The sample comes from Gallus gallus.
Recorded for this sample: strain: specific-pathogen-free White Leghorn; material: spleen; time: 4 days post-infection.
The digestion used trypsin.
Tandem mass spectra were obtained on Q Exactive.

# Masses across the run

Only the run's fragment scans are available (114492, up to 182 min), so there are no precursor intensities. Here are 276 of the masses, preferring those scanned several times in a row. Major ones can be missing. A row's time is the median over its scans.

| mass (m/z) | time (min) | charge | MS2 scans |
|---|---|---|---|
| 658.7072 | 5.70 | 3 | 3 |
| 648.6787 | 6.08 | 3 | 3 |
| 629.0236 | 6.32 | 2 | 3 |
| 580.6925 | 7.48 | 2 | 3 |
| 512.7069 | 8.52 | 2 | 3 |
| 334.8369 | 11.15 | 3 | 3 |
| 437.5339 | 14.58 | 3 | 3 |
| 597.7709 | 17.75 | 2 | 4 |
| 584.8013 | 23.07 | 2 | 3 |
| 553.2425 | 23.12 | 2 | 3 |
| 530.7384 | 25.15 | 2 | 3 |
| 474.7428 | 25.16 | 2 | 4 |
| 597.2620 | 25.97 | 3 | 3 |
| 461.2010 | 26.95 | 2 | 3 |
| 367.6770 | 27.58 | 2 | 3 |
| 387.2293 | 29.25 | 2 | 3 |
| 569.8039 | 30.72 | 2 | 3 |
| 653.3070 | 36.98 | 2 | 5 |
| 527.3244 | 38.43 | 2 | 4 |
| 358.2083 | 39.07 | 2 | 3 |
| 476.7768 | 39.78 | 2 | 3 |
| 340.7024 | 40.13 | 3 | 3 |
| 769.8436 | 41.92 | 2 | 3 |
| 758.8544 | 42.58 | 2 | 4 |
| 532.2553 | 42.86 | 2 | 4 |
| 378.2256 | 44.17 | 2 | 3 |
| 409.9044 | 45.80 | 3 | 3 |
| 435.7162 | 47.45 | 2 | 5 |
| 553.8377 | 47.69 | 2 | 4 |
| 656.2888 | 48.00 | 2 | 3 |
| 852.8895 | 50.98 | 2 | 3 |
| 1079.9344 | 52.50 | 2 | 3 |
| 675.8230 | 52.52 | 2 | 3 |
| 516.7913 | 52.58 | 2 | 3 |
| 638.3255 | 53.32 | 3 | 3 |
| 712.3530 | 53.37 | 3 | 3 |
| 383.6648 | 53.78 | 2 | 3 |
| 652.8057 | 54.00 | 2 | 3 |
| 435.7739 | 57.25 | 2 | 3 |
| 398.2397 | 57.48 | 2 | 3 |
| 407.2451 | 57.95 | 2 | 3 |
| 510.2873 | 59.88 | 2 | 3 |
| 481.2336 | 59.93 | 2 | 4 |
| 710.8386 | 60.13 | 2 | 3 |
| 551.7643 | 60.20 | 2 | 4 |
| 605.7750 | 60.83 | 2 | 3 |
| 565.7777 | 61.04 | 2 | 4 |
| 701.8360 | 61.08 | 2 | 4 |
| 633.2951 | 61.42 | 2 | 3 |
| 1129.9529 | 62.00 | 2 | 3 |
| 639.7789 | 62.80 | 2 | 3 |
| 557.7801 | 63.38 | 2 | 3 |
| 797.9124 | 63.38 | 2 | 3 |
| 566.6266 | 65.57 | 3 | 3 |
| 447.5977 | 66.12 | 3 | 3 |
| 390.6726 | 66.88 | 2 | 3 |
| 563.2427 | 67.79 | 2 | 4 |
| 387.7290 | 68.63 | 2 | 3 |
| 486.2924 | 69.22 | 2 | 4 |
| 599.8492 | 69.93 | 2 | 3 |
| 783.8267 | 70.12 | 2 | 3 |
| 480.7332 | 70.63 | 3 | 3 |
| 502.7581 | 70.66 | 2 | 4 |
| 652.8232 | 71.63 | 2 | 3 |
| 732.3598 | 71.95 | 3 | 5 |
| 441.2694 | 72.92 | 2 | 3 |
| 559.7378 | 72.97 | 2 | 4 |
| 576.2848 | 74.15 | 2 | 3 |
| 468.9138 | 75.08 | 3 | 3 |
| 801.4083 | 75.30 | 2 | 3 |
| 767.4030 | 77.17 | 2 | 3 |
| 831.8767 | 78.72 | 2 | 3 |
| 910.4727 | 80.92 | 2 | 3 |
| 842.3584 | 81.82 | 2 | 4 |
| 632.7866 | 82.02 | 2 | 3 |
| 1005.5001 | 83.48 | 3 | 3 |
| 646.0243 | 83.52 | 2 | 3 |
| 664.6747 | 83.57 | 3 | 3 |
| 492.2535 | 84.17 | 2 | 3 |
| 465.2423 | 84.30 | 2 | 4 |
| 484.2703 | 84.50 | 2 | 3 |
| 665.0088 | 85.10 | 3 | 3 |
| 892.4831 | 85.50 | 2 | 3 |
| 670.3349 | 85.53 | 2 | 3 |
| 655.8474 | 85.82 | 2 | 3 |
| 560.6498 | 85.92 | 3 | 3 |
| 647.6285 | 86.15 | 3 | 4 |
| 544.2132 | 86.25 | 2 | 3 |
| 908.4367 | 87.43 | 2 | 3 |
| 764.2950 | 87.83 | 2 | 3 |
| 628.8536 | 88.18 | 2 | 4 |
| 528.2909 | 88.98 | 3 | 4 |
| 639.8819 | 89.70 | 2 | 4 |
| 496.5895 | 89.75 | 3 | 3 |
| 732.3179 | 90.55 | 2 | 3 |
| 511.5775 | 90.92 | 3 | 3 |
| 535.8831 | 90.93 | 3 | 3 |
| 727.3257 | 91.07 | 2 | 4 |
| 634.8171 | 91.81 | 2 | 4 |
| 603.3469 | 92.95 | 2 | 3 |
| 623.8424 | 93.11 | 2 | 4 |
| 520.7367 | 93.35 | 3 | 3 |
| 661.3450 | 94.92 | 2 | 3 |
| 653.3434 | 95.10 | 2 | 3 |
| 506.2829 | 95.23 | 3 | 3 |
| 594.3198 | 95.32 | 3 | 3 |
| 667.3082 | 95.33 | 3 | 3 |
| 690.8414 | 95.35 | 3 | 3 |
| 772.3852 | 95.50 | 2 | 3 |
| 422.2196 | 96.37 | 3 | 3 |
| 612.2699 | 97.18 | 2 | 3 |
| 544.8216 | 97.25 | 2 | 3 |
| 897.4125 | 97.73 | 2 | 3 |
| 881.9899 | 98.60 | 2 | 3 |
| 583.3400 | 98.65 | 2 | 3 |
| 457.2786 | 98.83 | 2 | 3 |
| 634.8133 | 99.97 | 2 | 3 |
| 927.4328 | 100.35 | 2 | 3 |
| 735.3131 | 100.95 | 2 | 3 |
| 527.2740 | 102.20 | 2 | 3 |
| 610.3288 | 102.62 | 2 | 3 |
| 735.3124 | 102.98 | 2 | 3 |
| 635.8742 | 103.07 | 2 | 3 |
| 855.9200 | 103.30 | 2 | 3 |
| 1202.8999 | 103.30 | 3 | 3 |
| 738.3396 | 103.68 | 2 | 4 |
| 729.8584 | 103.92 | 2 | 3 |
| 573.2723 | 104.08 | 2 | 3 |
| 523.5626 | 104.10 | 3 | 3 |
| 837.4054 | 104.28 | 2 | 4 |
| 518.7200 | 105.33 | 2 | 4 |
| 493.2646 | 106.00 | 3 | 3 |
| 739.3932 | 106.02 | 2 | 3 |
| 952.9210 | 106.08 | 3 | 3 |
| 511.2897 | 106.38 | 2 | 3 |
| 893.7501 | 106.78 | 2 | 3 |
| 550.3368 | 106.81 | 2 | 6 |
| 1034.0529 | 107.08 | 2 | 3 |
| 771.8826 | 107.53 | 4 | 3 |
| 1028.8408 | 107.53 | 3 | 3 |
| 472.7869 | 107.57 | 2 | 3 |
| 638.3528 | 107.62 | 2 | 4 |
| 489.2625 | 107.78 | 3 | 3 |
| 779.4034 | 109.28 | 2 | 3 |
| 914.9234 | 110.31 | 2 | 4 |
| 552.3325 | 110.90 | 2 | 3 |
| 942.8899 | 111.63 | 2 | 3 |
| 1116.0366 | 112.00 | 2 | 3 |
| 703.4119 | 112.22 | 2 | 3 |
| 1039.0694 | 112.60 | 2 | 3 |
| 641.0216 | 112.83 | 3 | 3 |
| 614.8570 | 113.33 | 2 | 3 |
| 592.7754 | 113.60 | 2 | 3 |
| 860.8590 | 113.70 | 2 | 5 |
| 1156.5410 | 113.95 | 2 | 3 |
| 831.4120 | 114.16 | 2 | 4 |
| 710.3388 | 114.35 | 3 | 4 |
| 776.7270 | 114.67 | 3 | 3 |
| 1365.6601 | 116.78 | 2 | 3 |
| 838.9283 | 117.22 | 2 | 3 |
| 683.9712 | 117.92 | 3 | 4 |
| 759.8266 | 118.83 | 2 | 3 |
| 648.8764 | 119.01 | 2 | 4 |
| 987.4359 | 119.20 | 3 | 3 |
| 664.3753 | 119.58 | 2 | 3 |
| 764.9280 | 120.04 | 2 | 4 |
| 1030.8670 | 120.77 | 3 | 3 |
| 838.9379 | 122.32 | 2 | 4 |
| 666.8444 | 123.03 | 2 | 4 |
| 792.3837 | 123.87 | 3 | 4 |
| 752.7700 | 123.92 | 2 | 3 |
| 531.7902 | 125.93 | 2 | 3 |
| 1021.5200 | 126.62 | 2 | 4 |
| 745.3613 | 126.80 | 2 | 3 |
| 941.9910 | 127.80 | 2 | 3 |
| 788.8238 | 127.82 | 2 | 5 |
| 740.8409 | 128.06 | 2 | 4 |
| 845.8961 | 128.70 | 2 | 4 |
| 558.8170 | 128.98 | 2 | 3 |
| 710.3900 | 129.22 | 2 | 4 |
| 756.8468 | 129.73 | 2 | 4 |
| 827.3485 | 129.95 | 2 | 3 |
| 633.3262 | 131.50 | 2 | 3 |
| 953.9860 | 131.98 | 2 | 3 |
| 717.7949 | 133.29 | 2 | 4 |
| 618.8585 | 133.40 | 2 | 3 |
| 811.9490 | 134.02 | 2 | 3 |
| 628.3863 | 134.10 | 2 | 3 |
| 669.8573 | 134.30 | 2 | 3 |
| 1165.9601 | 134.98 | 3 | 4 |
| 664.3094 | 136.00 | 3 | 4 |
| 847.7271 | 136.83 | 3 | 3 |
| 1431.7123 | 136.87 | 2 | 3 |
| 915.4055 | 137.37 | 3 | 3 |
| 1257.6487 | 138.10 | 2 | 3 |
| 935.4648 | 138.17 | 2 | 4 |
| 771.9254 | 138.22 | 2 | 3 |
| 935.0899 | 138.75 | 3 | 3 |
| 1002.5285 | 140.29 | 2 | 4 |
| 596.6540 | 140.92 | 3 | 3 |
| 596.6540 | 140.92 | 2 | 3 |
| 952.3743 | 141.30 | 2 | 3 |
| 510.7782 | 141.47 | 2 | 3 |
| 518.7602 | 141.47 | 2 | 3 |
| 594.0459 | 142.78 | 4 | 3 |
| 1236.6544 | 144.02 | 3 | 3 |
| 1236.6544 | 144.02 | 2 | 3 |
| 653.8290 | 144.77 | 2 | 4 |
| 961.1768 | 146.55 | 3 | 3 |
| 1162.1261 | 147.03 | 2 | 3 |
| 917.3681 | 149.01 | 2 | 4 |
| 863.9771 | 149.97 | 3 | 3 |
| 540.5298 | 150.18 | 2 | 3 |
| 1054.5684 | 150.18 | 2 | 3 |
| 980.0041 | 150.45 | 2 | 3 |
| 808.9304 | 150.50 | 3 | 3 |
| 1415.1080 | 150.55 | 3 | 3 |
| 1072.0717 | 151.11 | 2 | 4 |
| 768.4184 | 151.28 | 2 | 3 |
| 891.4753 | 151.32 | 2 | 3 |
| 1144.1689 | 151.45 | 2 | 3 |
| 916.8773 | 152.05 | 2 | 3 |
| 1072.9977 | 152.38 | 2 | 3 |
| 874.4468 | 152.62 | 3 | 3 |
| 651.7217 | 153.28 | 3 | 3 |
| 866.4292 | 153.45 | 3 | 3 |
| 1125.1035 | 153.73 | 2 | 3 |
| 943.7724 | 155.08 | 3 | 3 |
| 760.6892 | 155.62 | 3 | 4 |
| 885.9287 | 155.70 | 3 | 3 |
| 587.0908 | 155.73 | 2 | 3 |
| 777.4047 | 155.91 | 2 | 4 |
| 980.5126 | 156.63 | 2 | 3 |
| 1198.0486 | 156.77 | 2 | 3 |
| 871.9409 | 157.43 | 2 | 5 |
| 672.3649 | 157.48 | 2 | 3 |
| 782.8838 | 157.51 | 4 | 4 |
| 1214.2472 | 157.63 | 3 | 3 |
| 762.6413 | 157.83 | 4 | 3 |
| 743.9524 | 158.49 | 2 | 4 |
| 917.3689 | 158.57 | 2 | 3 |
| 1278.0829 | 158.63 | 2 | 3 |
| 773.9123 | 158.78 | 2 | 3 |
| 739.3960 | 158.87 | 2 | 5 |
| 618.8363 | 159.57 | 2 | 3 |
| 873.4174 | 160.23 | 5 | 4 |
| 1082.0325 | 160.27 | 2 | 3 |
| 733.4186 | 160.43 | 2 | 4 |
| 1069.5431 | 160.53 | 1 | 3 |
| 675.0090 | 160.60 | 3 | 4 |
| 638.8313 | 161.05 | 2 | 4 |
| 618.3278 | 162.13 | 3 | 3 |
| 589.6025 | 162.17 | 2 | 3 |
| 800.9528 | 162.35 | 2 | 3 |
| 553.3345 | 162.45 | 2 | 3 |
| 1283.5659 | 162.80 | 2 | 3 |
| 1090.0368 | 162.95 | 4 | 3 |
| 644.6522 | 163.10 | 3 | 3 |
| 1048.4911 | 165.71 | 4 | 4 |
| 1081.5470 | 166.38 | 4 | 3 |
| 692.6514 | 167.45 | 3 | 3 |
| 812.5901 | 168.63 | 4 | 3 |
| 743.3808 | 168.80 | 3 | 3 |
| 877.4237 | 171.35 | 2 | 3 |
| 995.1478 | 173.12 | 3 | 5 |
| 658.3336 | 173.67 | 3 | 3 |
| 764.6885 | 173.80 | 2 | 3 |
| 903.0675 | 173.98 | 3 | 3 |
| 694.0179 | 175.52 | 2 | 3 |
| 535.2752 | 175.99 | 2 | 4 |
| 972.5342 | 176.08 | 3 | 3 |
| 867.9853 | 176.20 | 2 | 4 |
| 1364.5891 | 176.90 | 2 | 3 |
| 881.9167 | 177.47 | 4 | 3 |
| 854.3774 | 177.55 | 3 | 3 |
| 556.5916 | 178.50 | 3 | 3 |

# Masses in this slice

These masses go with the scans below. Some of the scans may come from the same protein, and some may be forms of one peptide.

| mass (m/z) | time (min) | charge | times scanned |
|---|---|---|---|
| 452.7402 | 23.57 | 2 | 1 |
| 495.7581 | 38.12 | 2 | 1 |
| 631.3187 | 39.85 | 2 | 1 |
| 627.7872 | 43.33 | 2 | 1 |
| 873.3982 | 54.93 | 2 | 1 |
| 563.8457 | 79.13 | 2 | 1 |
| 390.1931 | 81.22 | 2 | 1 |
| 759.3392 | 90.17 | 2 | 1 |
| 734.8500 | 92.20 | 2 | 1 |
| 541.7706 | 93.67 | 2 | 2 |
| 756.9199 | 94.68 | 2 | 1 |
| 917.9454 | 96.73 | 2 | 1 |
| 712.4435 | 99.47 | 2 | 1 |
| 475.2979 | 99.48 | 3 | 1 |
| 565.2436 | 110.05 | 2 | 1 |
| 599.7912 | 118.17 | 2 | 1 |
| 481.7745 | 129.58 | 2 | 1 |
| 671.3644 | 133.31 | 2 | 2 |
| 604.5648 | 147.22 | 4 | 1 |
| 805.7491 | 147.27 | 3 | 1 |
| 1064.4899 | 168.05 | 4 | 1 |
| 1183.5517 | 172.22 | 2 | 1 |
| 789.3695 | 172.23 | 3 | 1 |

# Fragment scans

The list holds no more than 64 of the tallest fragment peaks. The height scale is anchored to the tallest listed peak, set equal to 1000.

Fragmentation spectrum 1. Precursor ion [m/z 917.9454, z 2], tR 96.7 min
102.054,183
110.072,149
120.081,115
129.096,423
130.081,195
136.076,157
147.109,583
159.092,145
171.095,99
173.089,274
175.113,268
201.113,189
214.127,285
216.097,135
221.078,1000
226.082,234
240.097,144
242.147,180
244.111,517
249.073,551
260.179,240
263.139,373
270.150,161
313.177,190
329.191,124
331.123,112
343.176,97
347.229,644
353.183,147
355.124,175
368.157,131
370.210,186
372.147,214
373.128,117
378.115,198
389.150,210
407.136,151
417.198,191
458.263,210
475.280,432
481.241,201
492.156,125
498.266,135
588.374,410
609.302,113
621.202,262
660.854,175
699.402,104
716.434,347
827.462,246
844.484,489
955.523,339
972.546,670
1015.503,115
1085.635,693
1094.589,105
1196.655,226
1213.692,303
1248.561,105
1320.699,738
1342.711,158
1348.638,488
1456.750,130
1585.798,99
Match: C[+45.9877]VENEQLQQQLQSLK selected as M+1
Match confidence: 99%
Competing matches: none close
Source protein: Optineurin (OPTN, Q90Z16)
Ions assigned:
m/z 102.054: E immonium
m/z 216.097: int(QS)
m/z 221.078: a2
m/z 249.073: b2
m/z 347.229: y3
m/z 370.210: int(QLQ)
m/z 378.115: b3
m/z 458.263: y4-NH3
m/z 475.280: y4
m/z 492.156: b4
m/z 498.266: int(QLQQ)
m/z 588.374: y5
m/z 621.202: b5
m/z 699.402: y6-NH3
m/z 716.434: y6
m/z 827.462: y7-NH3
m/z 844.484: y7
m/z 955.523: y8-NH3
m/z 972.546: y8
m/z 1085.635: y9
m/z 1196.655: y10-NH3
m/z 1213.692: y10
m/z 1342.711: y11
m/z 1456.750: y12
m/z 1585.798: y13

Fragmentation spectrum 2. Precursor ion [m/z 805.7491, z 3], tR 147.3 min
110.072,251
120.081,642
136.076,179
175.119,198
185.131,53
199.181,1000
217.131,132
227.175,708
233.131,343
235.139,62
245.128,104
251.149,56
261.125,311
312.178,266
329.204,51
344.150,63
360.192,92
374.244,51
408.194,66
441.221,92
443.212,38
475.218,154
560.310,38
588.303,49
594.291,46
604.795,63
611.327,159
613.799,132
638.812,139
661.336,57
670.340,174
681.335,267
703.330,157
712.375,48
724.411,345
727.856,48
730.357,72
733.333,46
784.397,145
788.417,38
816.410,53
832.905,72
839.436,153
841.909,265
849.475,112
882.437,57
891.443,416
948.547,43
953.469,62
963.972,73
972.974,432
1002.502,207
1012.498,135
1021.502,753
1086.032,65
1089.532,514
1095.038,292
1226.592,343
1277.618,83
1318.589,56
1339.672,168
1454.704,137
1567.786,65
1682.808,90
Match: LIFPYVDLDLHSYDLGIEHR
Match confidence: 99%
Competing matches: none close
Source protein: Isocitrate dehydrogenase [NADP] (IDH1, A0A8V0ZPK4)
Ions assigned:
m/z 110.072: H immonium
m/z 120.081: F immonium
m/z 136.076: Y immonium
m/z 175.119: y1
m/z 199.181: a2
m/z 227.175: b2
m/z 245.128: int(FP)
m/z 251.149: int(LH)
m/z 261.125: int(PY)
m/z 312.178: y2
m/z 360.192: int(PYV)
m/z 374.244: b3
m/z 408.194: int(FPY)
m/z 441.221: y3
m/z 443.212: int(VDLD)
m/z 475.218: int(PYVD)
m/z 588.303: int(PYVDL)
m/z 604.795: y10-H2O++
m/z 611.327: y5
m/z 613.799: y10++
m/z 661.336: y11-H2O++
m/z 670.340: y11++
m/z 681.335: y17+++
m/z 703.330: int(PYVDLD)
m/z 724.411: y6
m/z 727.856: y12++
m/z 730.357: y18+++
m/z 784.397: y13++
m/z 832.905: y14-H2O++
m/z 839.436: y7
m/z 841.909: y14++
m/z 882.437: y15-H2O++
m/z 891.443: y15++
m/z 963.972: y16-H2O++
m/z 972.974: y16++
m/z 1002.502: y8
m/z 1012.498: y17-H2O++
m/z 1021.502: y17++
m/z 1086.032: y18-H2O++
m/z 1089.532: y9
m/z 1095.038: y18++
m/z 1226.592: y10
m/z 1339.672: y11
m/z 1454.704: y12
m/z 1567.786: y13
m/z 1682.808: y14

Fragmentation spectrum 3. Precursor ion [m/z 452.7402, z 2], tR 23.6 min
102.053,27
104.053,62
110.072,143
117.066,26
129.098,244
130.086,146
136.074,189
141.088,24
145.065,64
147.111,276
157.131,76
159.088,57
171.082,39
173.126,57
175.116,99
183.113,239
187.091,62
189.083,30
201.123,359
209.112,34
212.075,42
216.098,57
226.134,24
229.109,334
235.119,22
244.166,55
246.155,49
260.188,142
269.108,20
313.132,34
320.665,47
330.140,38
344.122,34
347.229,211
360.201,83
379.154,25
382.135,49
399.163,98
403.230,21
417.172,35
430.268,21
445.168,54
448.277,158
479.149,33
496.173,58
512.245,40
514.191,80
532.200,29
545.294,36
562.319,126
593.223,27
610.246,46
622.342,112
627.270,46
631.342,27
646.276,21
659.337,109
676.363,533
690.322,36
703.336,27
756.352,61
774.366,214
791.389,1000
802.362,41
Match: LDNNTSLK
Match confidence: 99%
Competing matches: none close
Source protein: Isocitrate dehydrogenase [NADP] (IDH1, A0A8V0ZPK4)
Ions assigned:
m/z 130.086: y1-NH3
m/z 147.111: y1
m/z 201.123: a2
m/z 216.098: int(NT)
m/z 330.140: int(NNT)
m/z 344.122: int(DNN)
m/z 347.229: y3
m/z 417.172: int(NNTS)
m/z 430.268: y4-H2O
m/z 445.168: int(DNNT)
m/z 448.277: y4
m/z 545.294: y5-NH3
m/z 562.319: y5
m/z 627.270: b6-H2O
m/z 659.337: y6-NH3
m/z 676.363: y6
m/z 774.366: y7-NH3
m/z 791.389: y7

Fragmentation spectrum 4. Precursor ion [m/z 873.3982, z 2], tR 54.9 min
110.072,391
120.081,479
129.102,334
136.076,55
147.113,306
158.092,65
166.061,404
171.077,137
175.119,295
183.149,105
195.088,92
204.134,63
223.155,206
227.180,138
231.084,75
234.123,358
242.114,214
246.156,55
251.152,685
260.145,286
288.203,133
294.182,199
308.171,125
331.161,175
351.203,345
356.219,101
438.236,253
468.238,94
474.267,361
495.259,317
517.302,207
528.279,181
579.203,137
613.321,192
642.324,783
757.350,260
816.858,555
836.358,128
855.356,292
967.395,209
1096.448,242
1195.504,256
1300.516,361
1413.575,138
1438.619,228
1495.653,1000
Match: IHGGSVVEMQGDEMTR
Match confidence: 99%
Competing matches: none close
Source protein: Isocitrate dehydrogenase [NADP] (IDH1, A0A8V0ZPK4)
Ions assigned:
m/z 110.072: H immonium
m/z 158.092: y1-NH3
m/z 175.119: y1
m/z 223.155: a2
m/z 251.152: b2
m/z 308.171: b3
m/z 816.858: y15++
m/z 836.358: y7
m/z 967.395: y8
m/z 1096.448: y9
m/z 1195.504: y10
m/z 1438.619: y13
m/z 1495.653: y14

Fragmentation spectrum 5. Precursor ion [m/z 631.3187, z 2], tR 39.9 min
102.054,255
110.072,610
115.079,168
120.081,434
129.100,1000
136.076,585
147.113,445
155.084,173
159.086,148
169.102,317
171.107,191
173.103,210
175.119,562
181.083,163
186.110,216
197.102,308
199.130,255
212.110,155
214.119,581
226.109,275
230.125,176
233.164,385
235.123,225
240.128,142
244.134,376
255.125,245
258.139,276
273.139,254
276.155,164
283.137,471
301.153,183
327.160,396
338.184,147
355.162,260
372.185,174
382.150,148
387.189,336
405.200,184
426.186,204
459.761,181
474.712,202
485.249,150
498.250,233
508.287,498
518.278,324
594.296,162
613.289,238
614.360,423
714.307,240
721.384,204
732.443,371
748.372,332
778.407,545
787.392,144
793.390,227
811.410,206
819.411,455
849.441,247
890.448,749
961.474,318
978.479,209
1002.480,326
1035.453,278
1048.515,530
Match: VNSAAATELEEK
Match confidence: 99%
Competing matches: none close
Source protein: Optineurin (OPTN, Q90Z16)
Ions assigned:
m/z 102.054: E immonium
m/z 147.113: y1
m/z 214.119: b2
m/z 276.155: y2
m/z 283.137: b3-H2O
m/z 301.153: b3
m/z 355.162: b4-NH3
m/z 372.185: b4
m/z 387.189: y3-H2O
m/z 405.200: y3
m/z 518.278: y4
m/z 748.372: y6
m/z 819.411: y7
m/z 890.448: y8
m/z 961.474: y9
m/z 1048.515: y10

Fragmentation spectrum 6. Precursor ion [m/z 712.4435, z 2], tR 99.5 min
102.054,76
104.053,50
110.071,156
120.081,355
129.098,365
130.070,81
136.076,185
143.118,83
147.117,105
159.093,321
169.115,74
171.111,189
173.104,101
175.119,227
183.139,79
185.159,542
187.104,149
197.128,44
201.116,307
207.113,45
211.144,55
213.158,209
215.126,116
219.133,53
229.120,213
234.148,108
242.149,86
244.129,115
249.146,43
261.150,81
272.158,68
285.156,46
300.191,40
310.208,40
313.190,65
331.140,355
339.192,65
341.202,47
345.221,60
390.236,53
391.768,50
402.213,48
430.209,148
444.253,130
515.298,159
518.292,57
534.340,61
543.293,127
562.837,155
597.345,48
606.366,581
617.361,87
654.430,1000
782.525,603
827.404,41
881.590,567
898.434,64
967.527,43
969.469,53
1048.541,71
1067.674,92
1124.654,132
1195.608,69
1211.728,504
Match: LVSGWVKPIVIGR
Match confidence: 99%
Competing matches: none close
Source protein: Isocitrate dehydrogenase [NADP] (IDH1, A0A8V0ZPK4)
Ions assigned:
m/z 143.118: int(IG-CO)
m/z 159.093: W immonium
m/z 171.111: int(IG)
m/z 175.119: y1
m/z 211.144: int(PI)
m/z 213.158: b2
m/z 244.129: int(VSG)
m/z 300.191: b3
m/z 331.140: int(SGW)
m/z 345.221: y3
m/z 391.768: y7++
m/z 430.209: int(VSGW)
m/z 515.298: a5
m/z 534.340: y9++
m/z 543.293: b5
m/z 606.366: y11++
m/z 654.430: y6
m/z 782.525: y7
m/z 881.590: y8
m/z 1067.674: y9
m/z 1211.728: y11
Probably mixed in: VEFSMNVVQGVSK (2+), giving b2 229.120, y4 390.236, y5 518.292, y6 617.361, y10 1048.541, y11 1195.608

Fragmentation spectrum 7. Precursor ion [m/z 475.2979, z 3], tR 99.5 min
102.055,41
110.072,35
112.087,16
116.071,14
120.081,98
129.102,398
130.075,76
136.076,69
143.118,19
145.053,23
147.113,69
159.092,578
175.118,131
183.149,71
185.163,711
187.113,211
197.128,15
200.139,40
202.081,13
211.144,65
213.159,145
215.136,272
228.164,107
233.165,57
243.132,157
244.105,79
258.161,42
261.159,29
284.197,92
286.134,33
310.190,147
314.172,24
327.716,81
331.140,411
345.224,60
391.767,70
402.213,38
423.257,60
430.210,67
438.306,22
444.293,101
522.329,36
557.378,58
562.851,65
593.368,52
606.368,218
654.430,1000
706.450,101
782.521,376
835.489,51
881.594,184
Same neutral mass as scan 6, in a different charge state and at about the same time. Shared peaks include that scan's b2, y1, y3, y6, y7, y7++, y8 and y11++.
Match: LVSGWVKPIVIGR
Match confidence: 99%
Competing matches: none close
Source protein: Isocitrate dehydrogenase [NADP] (IDH1, A0A8V0ZPK4)
Ions assigned:
m/z 112.087: R-NH3 immonium
m/z 159.092: W immonium
m/z 175.118: y1
m/z 183.149: int(PI-CO)
m/z 185.163: a2
m/z 211.144: int(PI)
m/z 213.159: b2
m/z 327.716: y6++
m/z 331.140: int(SGW)
m/z 345.224: y3
m/z 391.767: y7++
m/z 430.210: int(VSGW)
m/z 438.306: int(VKPI)
m/z 444.293: y4
m/z 557.378: y5
m/z 562.851: y10++
m/z 606.368: y11++
m/z 654.430: y6
m/z 782.521: y7
m/z 881.594: y8
Probably mixed in: LELAVLYK (2+), giving y1 147.113, b2 243.132, y3 423.257, y4 522.329, y5 593.368, y6 706.450, y7 835.489

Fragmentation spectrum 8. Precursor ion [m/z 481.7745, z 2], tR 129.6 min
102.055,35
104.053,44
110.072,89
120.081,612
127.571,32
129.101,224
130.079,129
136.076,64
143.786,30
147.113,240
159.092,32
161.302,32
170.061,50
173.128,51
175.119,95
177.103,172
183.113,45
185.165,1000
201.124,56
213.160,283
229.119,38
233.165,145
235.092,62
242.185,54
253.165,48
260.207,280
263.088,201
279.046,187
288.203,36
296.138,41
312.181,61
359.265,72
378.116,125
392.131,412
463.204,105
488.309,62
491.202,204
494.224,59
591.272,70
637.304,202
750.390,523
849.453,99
Match: LVLC[+45.9877]EVLK
Match confidence: 98%
Competing matches: none close
Source protein: Glutamine synthetase (GSL, A0A1L1RZG8)
Ions assigned:
m/z 102.055: E immonium
m/z 129.101: y1-H2O
m/z 147.113: y1
m/z 185.165: a2
m/z 213.160: b2
m/z 242.185: y2-H2O
m/z 359.265: y3
m/z 378.116: int(C[+45.9877]EV)
m/z 392.131: int(LC[+45.9877]E)
m/z 488.309: y4
m/z 491.202: int(VLC[+45.9877]E)
m/z 637.304: y5
m/z 750.390: y6
m/z 849.453: y7

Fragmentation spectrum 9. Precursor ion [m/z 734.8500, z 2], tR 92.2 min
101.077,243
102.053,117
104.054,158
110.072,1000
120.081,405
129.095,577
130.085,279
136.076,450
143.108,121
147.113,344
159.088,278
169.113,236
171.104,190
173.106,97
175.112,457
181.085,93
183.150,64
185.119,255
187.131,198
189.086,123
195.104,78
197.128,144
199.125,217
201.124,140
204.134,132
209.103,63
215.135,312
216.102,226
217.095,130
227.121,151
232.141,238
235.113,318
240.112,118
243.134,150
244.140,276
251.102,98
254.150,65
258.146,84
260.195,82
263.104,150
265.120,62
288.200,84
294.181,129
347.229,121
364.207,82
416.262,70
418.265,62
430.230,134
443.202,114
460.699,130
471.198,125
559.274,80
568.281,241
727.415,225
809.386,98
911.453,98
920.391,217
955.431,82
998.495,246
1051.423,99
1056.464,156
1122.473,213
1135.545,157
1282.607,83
Match: DFAHSSFQMALSK
Match confidence: 98%
Competing matches: none close
Source protein: Isocitrate dehydrogenase [NADP] (IDH1, A0A8V0ZPK4)
Ions assigned:
m/z 104.054: M immonium
m/z 110.072: H immonium
m/z 120.081: F immonium
m/z 130.085: y1-NH3
m/z 147.113: y1
m/z 263.104: b2
m/z 347.229: y3
m/z 418.265: y4
m/z 443.202: a4
m/z 460.699: b8++
m/z 471.198: b4
m/z 559.274: y10-H2O++
m/z 568.281: y10++
m/z 911.453: y8
m/z 920.391: b8
m/z 998.495: y9
m/z 1051.423: b9
m/z 1122.473: b10
m/z 1135.545: y10

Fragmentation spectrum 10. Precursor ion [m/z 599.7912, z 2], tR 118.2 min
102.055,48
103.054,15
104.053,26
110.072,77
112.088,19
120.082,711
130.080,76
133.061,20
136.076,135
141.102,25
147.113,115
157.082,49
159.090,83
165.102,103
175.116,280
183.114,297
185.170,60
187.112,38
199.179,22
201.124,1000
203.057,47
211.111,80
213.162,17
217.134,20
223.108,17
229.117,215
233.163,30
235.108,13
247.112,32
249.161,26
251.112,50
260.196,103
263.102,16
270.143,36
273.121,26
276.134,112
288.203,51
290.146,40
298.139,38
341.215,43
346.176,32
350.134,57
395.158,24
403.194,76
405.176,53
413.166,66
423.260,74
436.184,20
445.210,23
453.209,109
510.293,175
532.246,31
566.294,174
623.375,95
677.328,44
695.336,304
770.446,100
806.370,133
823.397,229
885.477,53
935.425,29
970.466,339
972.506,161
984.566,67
Match: DIFQEIYDR
Match confidence: 99%
Competing matches: none close
Source protein: Isocitrate dehydrogenase [NADP] (IDH1, A0A8V0ZPK4)
Ions assigned:
m/z 102.055: E immonium
m/z 112.088: R-NH3 immonium
m/z 120.082: F immonium
m/z 136.076: Y immonium
m/z 175.116: y1
m/z 201.124: a2
m/z 211.111: b2-H2O
m/z 229.117: b2
m/z 273.121: y2-NH3
m/z 276.134: int(FQ)
m/z 290.146: y2
m/z 403.194: y6-H2O++
m/z 405.176: int(FQE)
m/z 436.184: y3-NH3
m/z 453.209: y3
m/z 566.294: y4
m/z 677.328: y5-H2O
m/z 695.336: y5
m/z 806.370: y6-NH3
m/z 823.397: y6
m/z 970.466: y7

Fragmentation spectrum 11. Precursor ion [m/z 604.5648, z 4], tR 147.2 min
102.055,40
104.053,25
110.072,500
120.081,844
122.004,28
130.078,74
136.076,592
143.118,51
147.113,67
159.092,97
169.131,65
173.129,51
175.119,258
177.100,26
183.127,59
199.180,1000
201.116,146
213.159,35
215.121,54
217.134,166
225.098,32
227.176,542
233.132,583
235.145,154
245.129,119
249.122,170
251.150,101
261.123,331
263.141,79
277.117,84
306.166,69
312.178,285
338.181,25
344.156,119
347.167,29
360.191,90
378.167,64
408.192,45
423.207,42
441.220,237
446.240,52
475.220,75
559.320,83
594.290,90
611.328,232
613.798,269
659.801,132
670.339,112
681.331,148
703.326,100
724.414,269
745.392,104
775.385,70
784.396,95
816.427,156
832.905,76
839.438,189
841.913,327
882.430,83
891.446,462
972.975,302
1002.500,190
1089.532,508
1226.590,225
Same neutral mass as scan 2, at another charge and at about the same time. The peaks in common include scan 2's y10, y10++, y11++, y13++, y14++, y15++, y16++ and y17+++.
Match: LIFPYVDLDLHSYDLGIEHR
Match confidence: 99%
Competing matches: none close
Source protein: Isocitrate dehydrogenase [NADP] (IDH1, A0A8V0ZPK4)
Ions assigned:
m/z 102.055: E immonium
m/z 110.072: H immonium
m/z 120.081: F immonium
m/z 136.076: Y immonium
m/z 175.119: y1
m/z 199.180: a2
m/z 217.134: int(FP-CO)
m/z 225.098: int(HS)
m/z 227.176: b2
m/z 235.145: int(YV-CO)
m/z 245.129: int(FP)
m/z 251.150: int(LH)
m/z 261.123: int(PY)
m/z 263.141: int(YV)
m/z 306.166: y5++
m/z 312.178: y2
m/z 338.181: int(LHS)
m/z 360.191: int(PYV)
m/z 378.167: int(YVD)
m/z 408.192: int(FPY)
m/z 423.207: y3-H2O
m/z 441.220: y3
m/z 475.220: int(PYVD)
m/z 611.328: y5
m/z 613.798: y10++
m/z 670.339: y11++
m/z 681.331: y17+++
m/z 703.326: int(PYVDLD)
m/z 724.414: y6
m/z 775.385: y13-H2O++
m/z 784.396: y13++
m/z 832.905: y14-H2O++
m/z 839.438: y7
m/z 841.913: y14++
m/z 891.446: y15++
m/z 972.975: y16++
m/z 1002.500: y8
m/z 1089.532: y9
m/z 1226.590: y10

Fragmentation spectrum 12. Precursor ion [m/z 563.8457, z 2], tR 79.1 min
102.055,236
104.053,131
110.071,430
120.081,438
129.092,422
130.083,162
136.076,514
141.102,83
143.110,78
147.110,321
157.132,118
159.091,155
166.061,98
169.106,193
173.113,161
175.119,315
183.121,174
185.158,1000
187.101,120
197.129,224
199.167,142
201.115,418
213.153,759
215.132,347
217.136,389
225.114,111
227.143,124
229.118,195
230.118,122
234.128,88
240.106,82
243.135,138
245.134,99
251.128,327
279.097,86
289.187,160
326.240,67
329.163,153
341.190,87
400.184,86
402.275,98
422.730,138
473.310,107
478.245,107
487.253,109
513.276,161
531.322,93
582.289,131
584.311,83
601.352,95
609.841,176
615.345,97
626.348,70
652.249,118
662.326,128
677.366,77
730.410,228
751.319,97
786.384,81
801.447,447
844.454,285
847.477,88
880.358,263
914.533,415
Match: VLLAEQALAAK
Match confidence: 90%
Competing matches: none close
Source protein: Optineurin (OPTN, Q90Z16)
Ions assigned:
m/z 102.055: E immonium
m/z 289.187: y3
m/z 326.240: b3
m/z 402.275: y4
m/z 473.310: y5
m/z 730.410: y7
m/z 801.447: y8
m/z 914.533: y9

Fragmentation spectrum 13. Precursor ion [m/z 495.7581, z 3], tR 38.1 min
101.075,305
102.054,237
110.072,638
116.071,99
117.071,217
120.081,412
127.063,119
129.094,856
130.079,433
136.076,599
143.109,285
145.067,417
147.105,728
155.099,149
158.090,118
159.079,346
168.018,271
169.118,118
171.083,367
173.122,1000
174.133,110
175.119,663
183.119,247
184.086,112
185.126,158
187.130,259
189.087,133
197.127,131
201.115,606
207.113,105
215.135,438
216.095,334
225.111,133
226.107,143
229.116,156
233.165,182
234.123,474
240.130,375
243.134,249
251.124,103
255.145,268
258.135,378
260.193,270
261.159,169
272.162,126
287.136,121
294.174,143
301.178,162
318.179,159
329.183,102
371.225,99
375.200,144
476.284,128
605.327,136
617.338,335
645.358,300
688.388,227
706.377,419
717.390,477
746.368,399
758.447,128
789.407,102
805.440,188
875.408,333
Match: not identified

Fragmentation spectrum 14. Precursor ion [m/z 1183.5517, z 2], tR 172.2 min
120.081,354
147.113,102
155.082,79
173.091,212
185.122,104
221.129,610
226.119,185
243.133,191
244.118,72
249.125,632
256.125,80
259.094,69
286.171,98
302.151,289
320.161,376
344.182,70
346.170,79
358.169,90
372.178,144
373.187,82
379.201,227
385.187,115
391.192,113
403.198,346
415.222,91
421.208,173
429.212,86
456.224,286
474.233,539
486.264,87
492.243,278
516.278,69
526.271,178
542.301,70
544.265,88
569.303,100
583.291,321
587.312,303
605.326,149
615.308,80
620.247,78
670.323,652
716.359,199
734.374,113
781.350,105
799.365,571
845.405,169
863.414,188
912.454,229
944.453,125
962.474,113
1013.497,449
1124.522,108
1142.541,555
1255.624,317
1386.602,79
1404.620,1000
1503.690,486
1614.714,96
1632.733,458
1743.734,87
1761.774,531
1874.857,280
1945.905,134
Match: TFATALEEVC[+45.9877]IETIESGFMTK
Match confidence: 99%
Competing matches: none close
Source protein: Isocitrate dehydrogenase [NADP] (IDH1, A0A8V0ZPK4)
Ions assigned:
m/z 120.081: F immonium
m/z 147.113: y1
m/z 155.082: int(AT-H2O)
m/z 173.091: int(AT)
m/z 221.129: a2
m/z 243.133: int(LE)
m/z 249.125: b2
m/z 259.094: int(EE)
m/z 302.151: b3-H2O
m/z 320.161: b3
m/z 344.182: int(IET)
m/z 372.178: int(LEE)
m/z 379.201: y3
m/z 403.198: b4-H2O
m/z 415.222: int(TALE)
m/z 421.208: b4
m/z 474.233: b5-H2O
m/z 492.243: b5
m/z 526.271: y4
m/z 583.291: y5
m/z 605.326: b6
m/z 670.323: y6
m/z 716.359: b7-H2O
m/z 734.374: b7
m/z 781.350: y7-H2O
m/z 799.365: y7
m/z 845.405: b8-H2O
m/z 863.414: b8
m/z 912.454: y8
m/z 962.474: b9
m/z 1013.497: y9
m/z 1124.522: y10-H2O
m/z 1142.541: y10
m/z 1255.624: y11
m/z 1386.602: y12-H2O
m/z 1404.620: y12
m/z 1503.690: y13
m/z 1614.714: y14-H2O
m/z 1632.733: y14
m/z 1761.774: y15
m/z 1874.857: y16
m/z 1945.905: y17

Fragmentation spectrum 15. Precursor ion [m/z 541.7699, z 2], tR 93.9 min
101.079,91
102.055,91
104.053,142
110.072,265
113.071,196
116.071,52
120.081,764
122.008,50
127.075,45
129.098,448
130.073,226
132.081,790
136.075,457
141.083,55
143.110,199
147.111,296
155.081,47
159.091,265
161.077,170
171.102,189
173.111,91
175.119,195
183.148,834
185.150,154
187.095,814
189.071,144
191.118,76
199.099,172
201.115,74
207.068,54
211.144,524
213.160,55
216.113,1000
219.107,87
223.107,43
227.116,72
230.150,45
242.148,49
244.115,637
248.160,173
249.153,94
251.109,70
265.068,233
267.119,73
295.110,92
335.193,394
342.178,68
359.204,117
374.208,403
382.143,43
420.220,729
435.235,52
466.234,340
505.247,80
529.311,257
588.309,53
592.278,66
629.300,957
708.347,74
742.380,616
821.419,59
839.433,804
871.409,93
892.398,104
Match: GWPLYMSTK
Match confidence: 99%
Competing matches: none close
Source protein: Isocitrate dehydrogenase [NADP] (IDH1, A0A8V0ZPK4)
Ions assigned:
m/z 104.053: M immonium
m/z 136.075: Y immonium
m/z 147.111: y1
m/z 159.091: W immonium
m/z 216.113: a2
m/z 230.150: y2-H2O
m/z 248.160: y2
m/z 335.193: y3
m/z 374.208: int(PLY)
m/z 382.143: int(YMS)
m/z 420.220: y7++
m/z 466.234: y4
m/z 505.247: int(PLYM)
m/z 592.278: int(PLYMS)
m/z 629.300: y5
m/z 742.380: y6
m/z 821.419: y7-H2O
m/z 839.433: y7

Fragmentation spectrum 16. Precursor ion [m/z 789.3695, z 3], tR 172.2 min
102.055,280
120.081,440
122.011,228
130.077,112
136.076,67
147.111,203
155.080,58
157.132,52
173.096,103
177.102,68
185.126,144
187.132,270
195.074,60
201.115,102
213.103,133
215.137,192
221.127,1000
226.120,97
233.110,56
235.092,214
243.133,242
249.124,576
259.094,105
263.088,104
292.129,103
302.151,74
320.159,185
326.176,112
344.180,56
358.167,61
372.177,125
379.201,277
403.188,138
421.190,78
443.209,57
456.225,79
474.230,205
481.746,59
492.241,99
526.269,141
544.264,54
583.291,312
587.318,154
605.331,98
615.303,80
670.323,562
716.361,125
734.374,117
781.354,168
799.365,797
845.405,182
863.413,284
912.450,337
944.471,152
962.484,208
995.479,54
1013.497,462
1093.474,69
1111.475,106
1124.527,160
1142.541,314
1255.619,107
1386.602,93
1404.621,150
Same neutral mass as scan 14, in a different charge state and at about the same time. Recurring here: that scan's y5, y6, y7, y8, y9, y10, y11 and y12.
Match: TFATALEEVC[+45.9877]IETIESGFMTK
Match confidence: 99%
Competing matches: none close
Source protein: Isocitrate dehydrogenase [NADP] (IDH1, A0A8V0ZPK4)
Ions assigned:
m/z 102.055: E immonium
m/z 120.081: F immonium
m/z 147.111: y1
m/z 221.127: a2
m/z 235.092: int(C[+45.9877]I-CO)
m/z 243.133: int(LE)
m/z 249.124: b2
m/z 259.094: int(EE)
m/z 263.088: int(C[+45.9877]I)
m/z 292.129: int(SGF)
m/z 302.151: b3-H2O
m/z 320.159: b3
m/z 344.180: int(IET)
m/z 372.177: int(LEE)
m/z 379.201: y3
m/z 474.230: b5-H2O
m/z 492.241: b5
m/z 526.269: y4
m/z 583.291: y5
m/z 587.318: b6-H2O
m/z 605.331: b6
m/z 670.323: y6
m/z 716.361: b7-H2O
m/z 734.374: b7
m/z 781.354: y7-H2O
m/z 799.365: y7
m/z 845.405: b8-H2O
m/z 863.413: b8
m/z 912.450: y8
m/z 944.471: b9-H2O
m/z 962.484: b9
m/z 995.479: y9-H2O
m/z 1013.497: y9
m/z 1093.474: b10-H2O
m/z 1111.475: b10
m/z 1124.527: y10-H2O
m/z 1142.541: y10
m/z 1255.619: y11
m/z 1386.602: y12-H2O
m/z 1404.621: y12

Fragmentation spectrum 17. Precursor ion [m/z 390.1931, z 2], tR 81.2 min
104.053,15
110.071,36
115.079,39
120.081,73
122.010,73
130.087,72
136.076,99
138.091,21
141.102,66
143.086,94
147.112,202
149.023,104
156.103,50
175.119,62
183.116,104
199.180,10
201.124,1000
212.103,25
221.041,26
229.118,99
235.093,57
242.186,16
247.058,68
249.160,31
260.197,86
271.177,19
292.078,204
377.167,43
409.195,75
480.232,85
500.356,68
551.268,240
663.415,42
Match: DLAAC[+45.9877]IK
Match confidence: 98%
Competing matches: none close
Source protein: Isocitrate dehydrogenase [NADP] (IDH1, A0A8V0ZPK4)
Ions assigned:
m/z 130.087: y1-NH3
m/z 147.112: y1
m/z 201.124: a2
m/z 221.041: int(AC[+45.9877])
m/z 229.118: b2
m/z 242.186: y2-H2O
m/z 260.197: y2
m/z 292.078: int(AAC[+45.9877])
m/z 409.195: y3
m/z 480.232: y4
m/z 551.268: y5

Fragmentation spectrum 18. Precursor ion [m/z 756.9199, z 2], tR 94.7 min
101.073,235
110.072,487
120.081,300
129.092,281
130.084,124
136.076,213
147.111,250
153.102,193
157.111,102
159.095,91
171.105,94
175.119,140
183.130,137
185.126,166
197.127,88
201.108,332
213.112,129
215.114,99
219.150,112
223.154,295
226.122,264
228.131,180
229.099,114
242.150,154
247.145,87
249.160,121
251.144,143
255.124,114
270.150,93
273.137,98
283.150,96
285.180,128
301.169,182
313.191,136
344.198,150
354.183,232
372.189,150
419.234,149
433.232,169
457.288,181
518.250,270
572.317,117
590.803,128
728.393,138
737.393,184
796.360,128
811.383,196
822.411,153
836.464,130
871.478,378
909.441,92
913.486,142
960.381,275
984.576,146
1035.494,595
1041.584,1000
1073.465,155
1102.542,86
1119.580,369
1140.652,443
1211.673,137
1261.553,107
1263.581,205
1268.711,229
Match: no peptide assigned

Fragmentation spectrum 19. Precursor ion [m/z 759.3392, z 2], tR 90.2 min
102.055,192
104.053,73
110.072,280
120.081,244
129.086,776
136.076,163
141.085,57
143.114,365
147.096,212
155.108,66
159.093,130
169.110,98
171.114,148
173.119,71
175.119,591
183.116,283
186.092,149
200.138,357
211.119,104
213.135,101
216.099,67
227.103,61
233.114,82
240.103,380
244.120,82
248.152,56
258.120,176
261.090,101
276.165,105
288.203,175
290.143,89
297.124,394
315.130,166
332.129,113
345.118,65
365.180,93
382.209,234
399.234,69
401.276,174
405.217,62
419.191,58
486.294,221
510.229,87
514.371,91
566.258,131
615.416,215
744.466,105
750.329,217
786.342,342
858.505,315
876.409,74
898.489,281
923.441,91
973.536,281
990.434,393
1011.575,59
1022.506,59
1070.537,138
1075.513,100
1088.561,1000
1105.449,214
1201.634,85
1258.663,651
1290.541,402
Match: QVGQDGFGYFEDR
Match confidence: 99%
Competing matches: none close
Source protein: Glutamine synthetase (GSL, A0A1L1RZG8)
Ions assigned:
m/z 102.055: E immonium
m/z 120.081: F immonium
m/z 136.076: Y immonium
m/z 175.119: y1
m/z 200.138: a2
m/z 290.143: y2
m/z 419.191: y3
m/z 510.229: b5-H2O
m/z 566.258: y4
m/z 750.329: p-H2O++
m/z 786.342: y6
m/z 990.434: y8
m/z 1290.541: y11
Probably mixed in: EQGIDDNETLLLR (2+), giving y2 288.203, b3 315.130, y4 514.371, y5 615.416, y6 744.466, y7 858.505, y8 973.536, y9 1088.561, y11 1258.663

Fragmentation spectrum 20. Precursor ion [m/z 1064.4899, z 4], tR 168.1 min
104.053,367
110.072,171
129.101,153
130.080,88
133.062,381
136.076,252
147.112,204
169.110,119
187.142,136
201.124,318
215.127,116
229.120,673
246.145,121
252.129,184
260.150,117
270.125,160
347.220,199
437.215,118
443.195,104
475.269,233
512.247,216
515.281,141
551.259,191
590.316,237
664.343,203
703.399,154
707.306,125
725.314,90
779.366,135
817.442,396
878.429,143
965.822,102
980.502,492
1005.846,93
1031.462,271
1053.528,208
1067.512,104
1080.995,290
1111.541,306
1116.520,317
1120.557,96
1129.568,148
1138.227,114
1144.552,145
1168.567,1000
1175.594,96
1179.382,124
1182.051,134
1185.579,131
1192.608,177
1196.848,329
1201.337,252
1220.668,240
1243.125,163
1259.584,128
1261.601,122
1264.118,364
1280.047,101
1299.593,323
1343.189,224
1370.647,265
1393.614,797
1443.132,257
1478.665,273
Match: VEMTYTPGDGGKPVTYLVHNFESC[+45.9877]GGVAMGMYNLDQSIK
Match confidence: 90%
Competing matches: none close
Source protein: Isocitrate dehydrogenase [NADP] (IDH1, A0A8V0ZPK4)
Ions assigned:
m/z 104.053: M immonium
m/z 110.072: H immonium
m/z 129.101: y1-H2O
m/z 136.076: Y immonium
m/z 147.112: y1
m/z 201.124: a2
m/z 229.120: b2
m/z 443.195: b4-H2O
m/z 512.247: int(PGDGGK)
m/z 590.316: y5
m/z 703.399: y6
m/z 707.306: b6-H2O
m/z 725.314: b6
m/z 817.442: y7
m/z 980.502: y8
m/z 1111.541: y9
m/z 1168.567: y10
m/z 1299.593: y11
m/z 1370.647: y12
m/z 1393.614: b26++
m/z 1443.132: b27++
m/z 1478.665: b28++

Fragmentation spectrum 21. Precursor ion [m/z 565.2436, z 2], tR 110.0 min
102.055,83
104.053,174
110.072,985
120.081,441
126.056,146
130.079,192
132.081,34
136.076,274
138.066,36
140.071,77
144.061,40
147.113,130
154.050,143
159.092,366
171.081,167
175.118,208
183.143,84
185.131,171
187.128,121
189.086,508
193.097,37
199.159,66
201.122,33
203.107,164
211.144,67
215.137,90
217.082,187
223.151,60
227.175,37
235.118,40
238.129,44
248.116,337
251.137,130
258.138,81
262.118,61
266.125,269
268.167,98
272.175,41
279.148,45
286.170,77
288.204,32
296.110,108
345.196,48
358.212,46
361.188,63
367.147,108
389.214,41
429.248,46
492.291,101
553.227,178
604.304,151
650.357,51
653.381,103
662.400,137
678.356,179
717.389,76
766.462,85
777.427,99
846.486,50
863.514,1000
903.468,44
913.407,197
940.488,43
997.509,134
Match: SEGGFVWAC[+45.9877]K
Match confidence: 98%
Competing matches: none close
Source protein: Isocitrate dehydrogenase [NADP] (IDH1, A0A8V0ZPK4)
Ions assigned:
m/z 102.055: E immonium
m/z 120.081: F immonium
m/z 147.113: y1
m/z 159.092: W immonium
m/z 189.086: a2
m/z 217.082: b2
m/z 262.118: int(GGF)
m/z 296.110: y2
m/z 361.188: int(GGFV)
m/z 367.147: y3
m/z 553.227: y4
m/z 913.407: y8

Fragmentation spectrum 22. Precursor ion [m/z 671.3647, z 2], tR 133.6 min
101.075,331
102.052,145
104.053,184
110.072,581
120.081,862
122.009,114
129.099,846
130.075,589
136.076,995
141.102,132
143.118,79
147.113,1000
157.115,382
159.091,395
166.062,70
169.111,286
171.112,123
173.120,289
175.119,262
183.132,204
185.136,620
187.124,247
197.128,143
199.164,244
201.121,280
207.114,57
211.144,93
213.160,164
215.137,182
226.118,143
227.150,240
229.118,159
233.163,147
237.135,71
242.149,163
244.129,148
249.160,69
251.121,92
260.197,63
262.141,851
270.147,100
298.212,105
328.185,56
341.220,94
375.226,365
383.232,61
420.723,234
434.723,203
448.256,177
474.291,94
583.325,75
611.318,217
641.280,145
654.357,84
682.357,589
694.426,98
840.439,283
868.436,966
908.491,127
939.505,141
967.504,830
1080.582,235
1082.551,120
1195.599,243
Match: unassigned

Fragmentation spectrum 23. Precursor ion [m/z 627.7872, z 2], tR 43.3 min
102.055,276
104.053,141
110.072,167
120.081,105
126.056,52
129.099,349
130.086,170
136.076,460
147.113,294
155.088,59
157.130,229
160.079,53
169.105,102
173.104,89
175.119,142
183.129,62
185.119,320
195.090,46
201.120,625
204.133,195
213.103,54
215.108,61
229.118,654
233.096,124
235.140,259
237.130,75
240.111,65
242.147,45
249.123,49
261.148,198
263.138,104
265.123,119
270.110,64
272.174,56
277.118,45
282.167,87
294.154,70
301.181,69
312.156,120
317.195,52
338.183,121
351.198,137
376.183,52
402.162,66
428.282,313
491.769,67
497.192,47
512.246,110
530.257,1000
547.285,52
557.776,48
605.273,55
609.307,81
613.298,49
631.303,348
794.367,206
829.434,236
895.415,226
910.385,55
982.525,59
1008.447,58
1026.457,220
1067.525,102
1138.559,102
Match: VEMTYTPGDGGK
Match confidence: 99%
Competing matches: none close
Source protein: Isocitrate dehydrogenase [NADP] (IDH1, A0A8V0ZPK4)
Ions assigned:
m/z 102.055: E immonium
m/z 104.053: M immonium
m/z 130.086: y1-NH3
m/z 136.076: Y immonium
m/z 147.113: y1
m/z 204.133: y2
m/z 229.118: b2
m/z 233.096: int(MT)
m/z 270.110: int(PGD)
m/z 376.183: y4
m/z 512.246: y6-H2O
m/z 530.257: y6
m/z 613.298: y7-H2O
m/z 631.303: y7
m/z 794.367: y8
m/z 895.415: y9
m/z 1008.447: y10-H2O
m/z 1026.457: y10

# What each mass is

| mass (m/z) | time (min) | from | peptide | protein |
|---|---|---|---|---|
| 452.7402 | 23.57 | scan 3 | LDNNTSLK | IDH1 |
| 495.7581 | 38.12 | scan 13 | no label | - |
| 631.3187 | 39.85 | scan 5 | VNSAAATELEEK | OPTN |
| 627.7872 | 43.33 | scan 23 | VEMTYTPGDGGK | IDH1 |
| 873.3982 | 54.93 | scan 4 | IHGGSVVEMQGDEMTR | IDH1 |
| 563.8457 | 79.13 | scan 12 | VLLAEQALAAK | OPTN |
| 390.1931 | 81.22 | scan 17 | DLAAC[+45.9877]IK | IDH1 |
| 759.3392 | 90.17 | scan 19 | QVGQDGFGYFEDR | GSL |
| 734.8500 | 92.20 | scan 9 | DFAHSSFQMALSK | IDH1 |
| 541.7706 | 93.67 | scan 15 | GWPLYMSTK | IDH1 |
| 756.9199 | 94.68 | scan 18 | no label | - |
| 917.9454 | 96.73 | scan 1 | C[+45.9877]VENEQLQQQLQSLK selected as M+1 | OPTN |
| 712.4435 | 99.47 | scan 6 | LVSGWVKPIVIGR | IDH1 |
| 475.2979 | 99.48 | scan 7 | LVSGWVKPIVIGR | IDH1 |
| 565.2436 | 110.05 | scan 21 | SEGGFVWAC[+45.9877]K | IDH1 |
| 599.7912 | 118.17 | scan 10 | DIFQEIYDR | IDH1 |
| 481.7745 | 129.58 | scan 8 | LVLC[+45.9877]EVLK | GSL |
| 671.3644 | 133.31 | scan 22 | no label | - |
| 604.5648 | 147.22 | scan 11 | LIFPYVDLDLHSYDLGIEHR | IDH1 |
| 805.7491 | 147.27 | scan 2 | LIFPYVDLDLHSYDLGIEHR | IDH1 |
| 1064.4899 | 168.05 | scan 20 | VEMTYTPGDGGKPVTYLVHNFESC[+45.9877]GGVAMGMYNLDQSIK | IDH1 |
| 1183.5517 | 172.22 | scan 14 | TFATALEEVC[+45.9877]IETIESGFMTK | IDH1 |
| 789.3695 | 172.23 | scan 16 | TFATALEEVC[+45.9877]IETIESGFMTK | IDH1 |

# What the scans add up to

- Scans 1, 5 and 12: 3 peptides of Optineurin (OPTN, Q90Z16). These scans cover residues 101-115, 319-330 and 409-419 of its 556 residues.
- Scans 2, 3, 4, 6, 7, 9, 10, 11, 14, 15, 16, 17, 20, 21 and 23: 12 peptides of Isocitrate dehydrogenase [NADP] (IDH1, A0A8V0ZPK4). These scans cover residues 34-49, 59-78, 149-161, 181-241, 254-262, 290-299 and 375-410 of its 444 residues.
- Scans 8 and 19: 2 peptides of Glutamine synthetase (GSL, A0A1L1RZG8). These scans cover residues 156-163 and 388-400 of its 434 residues.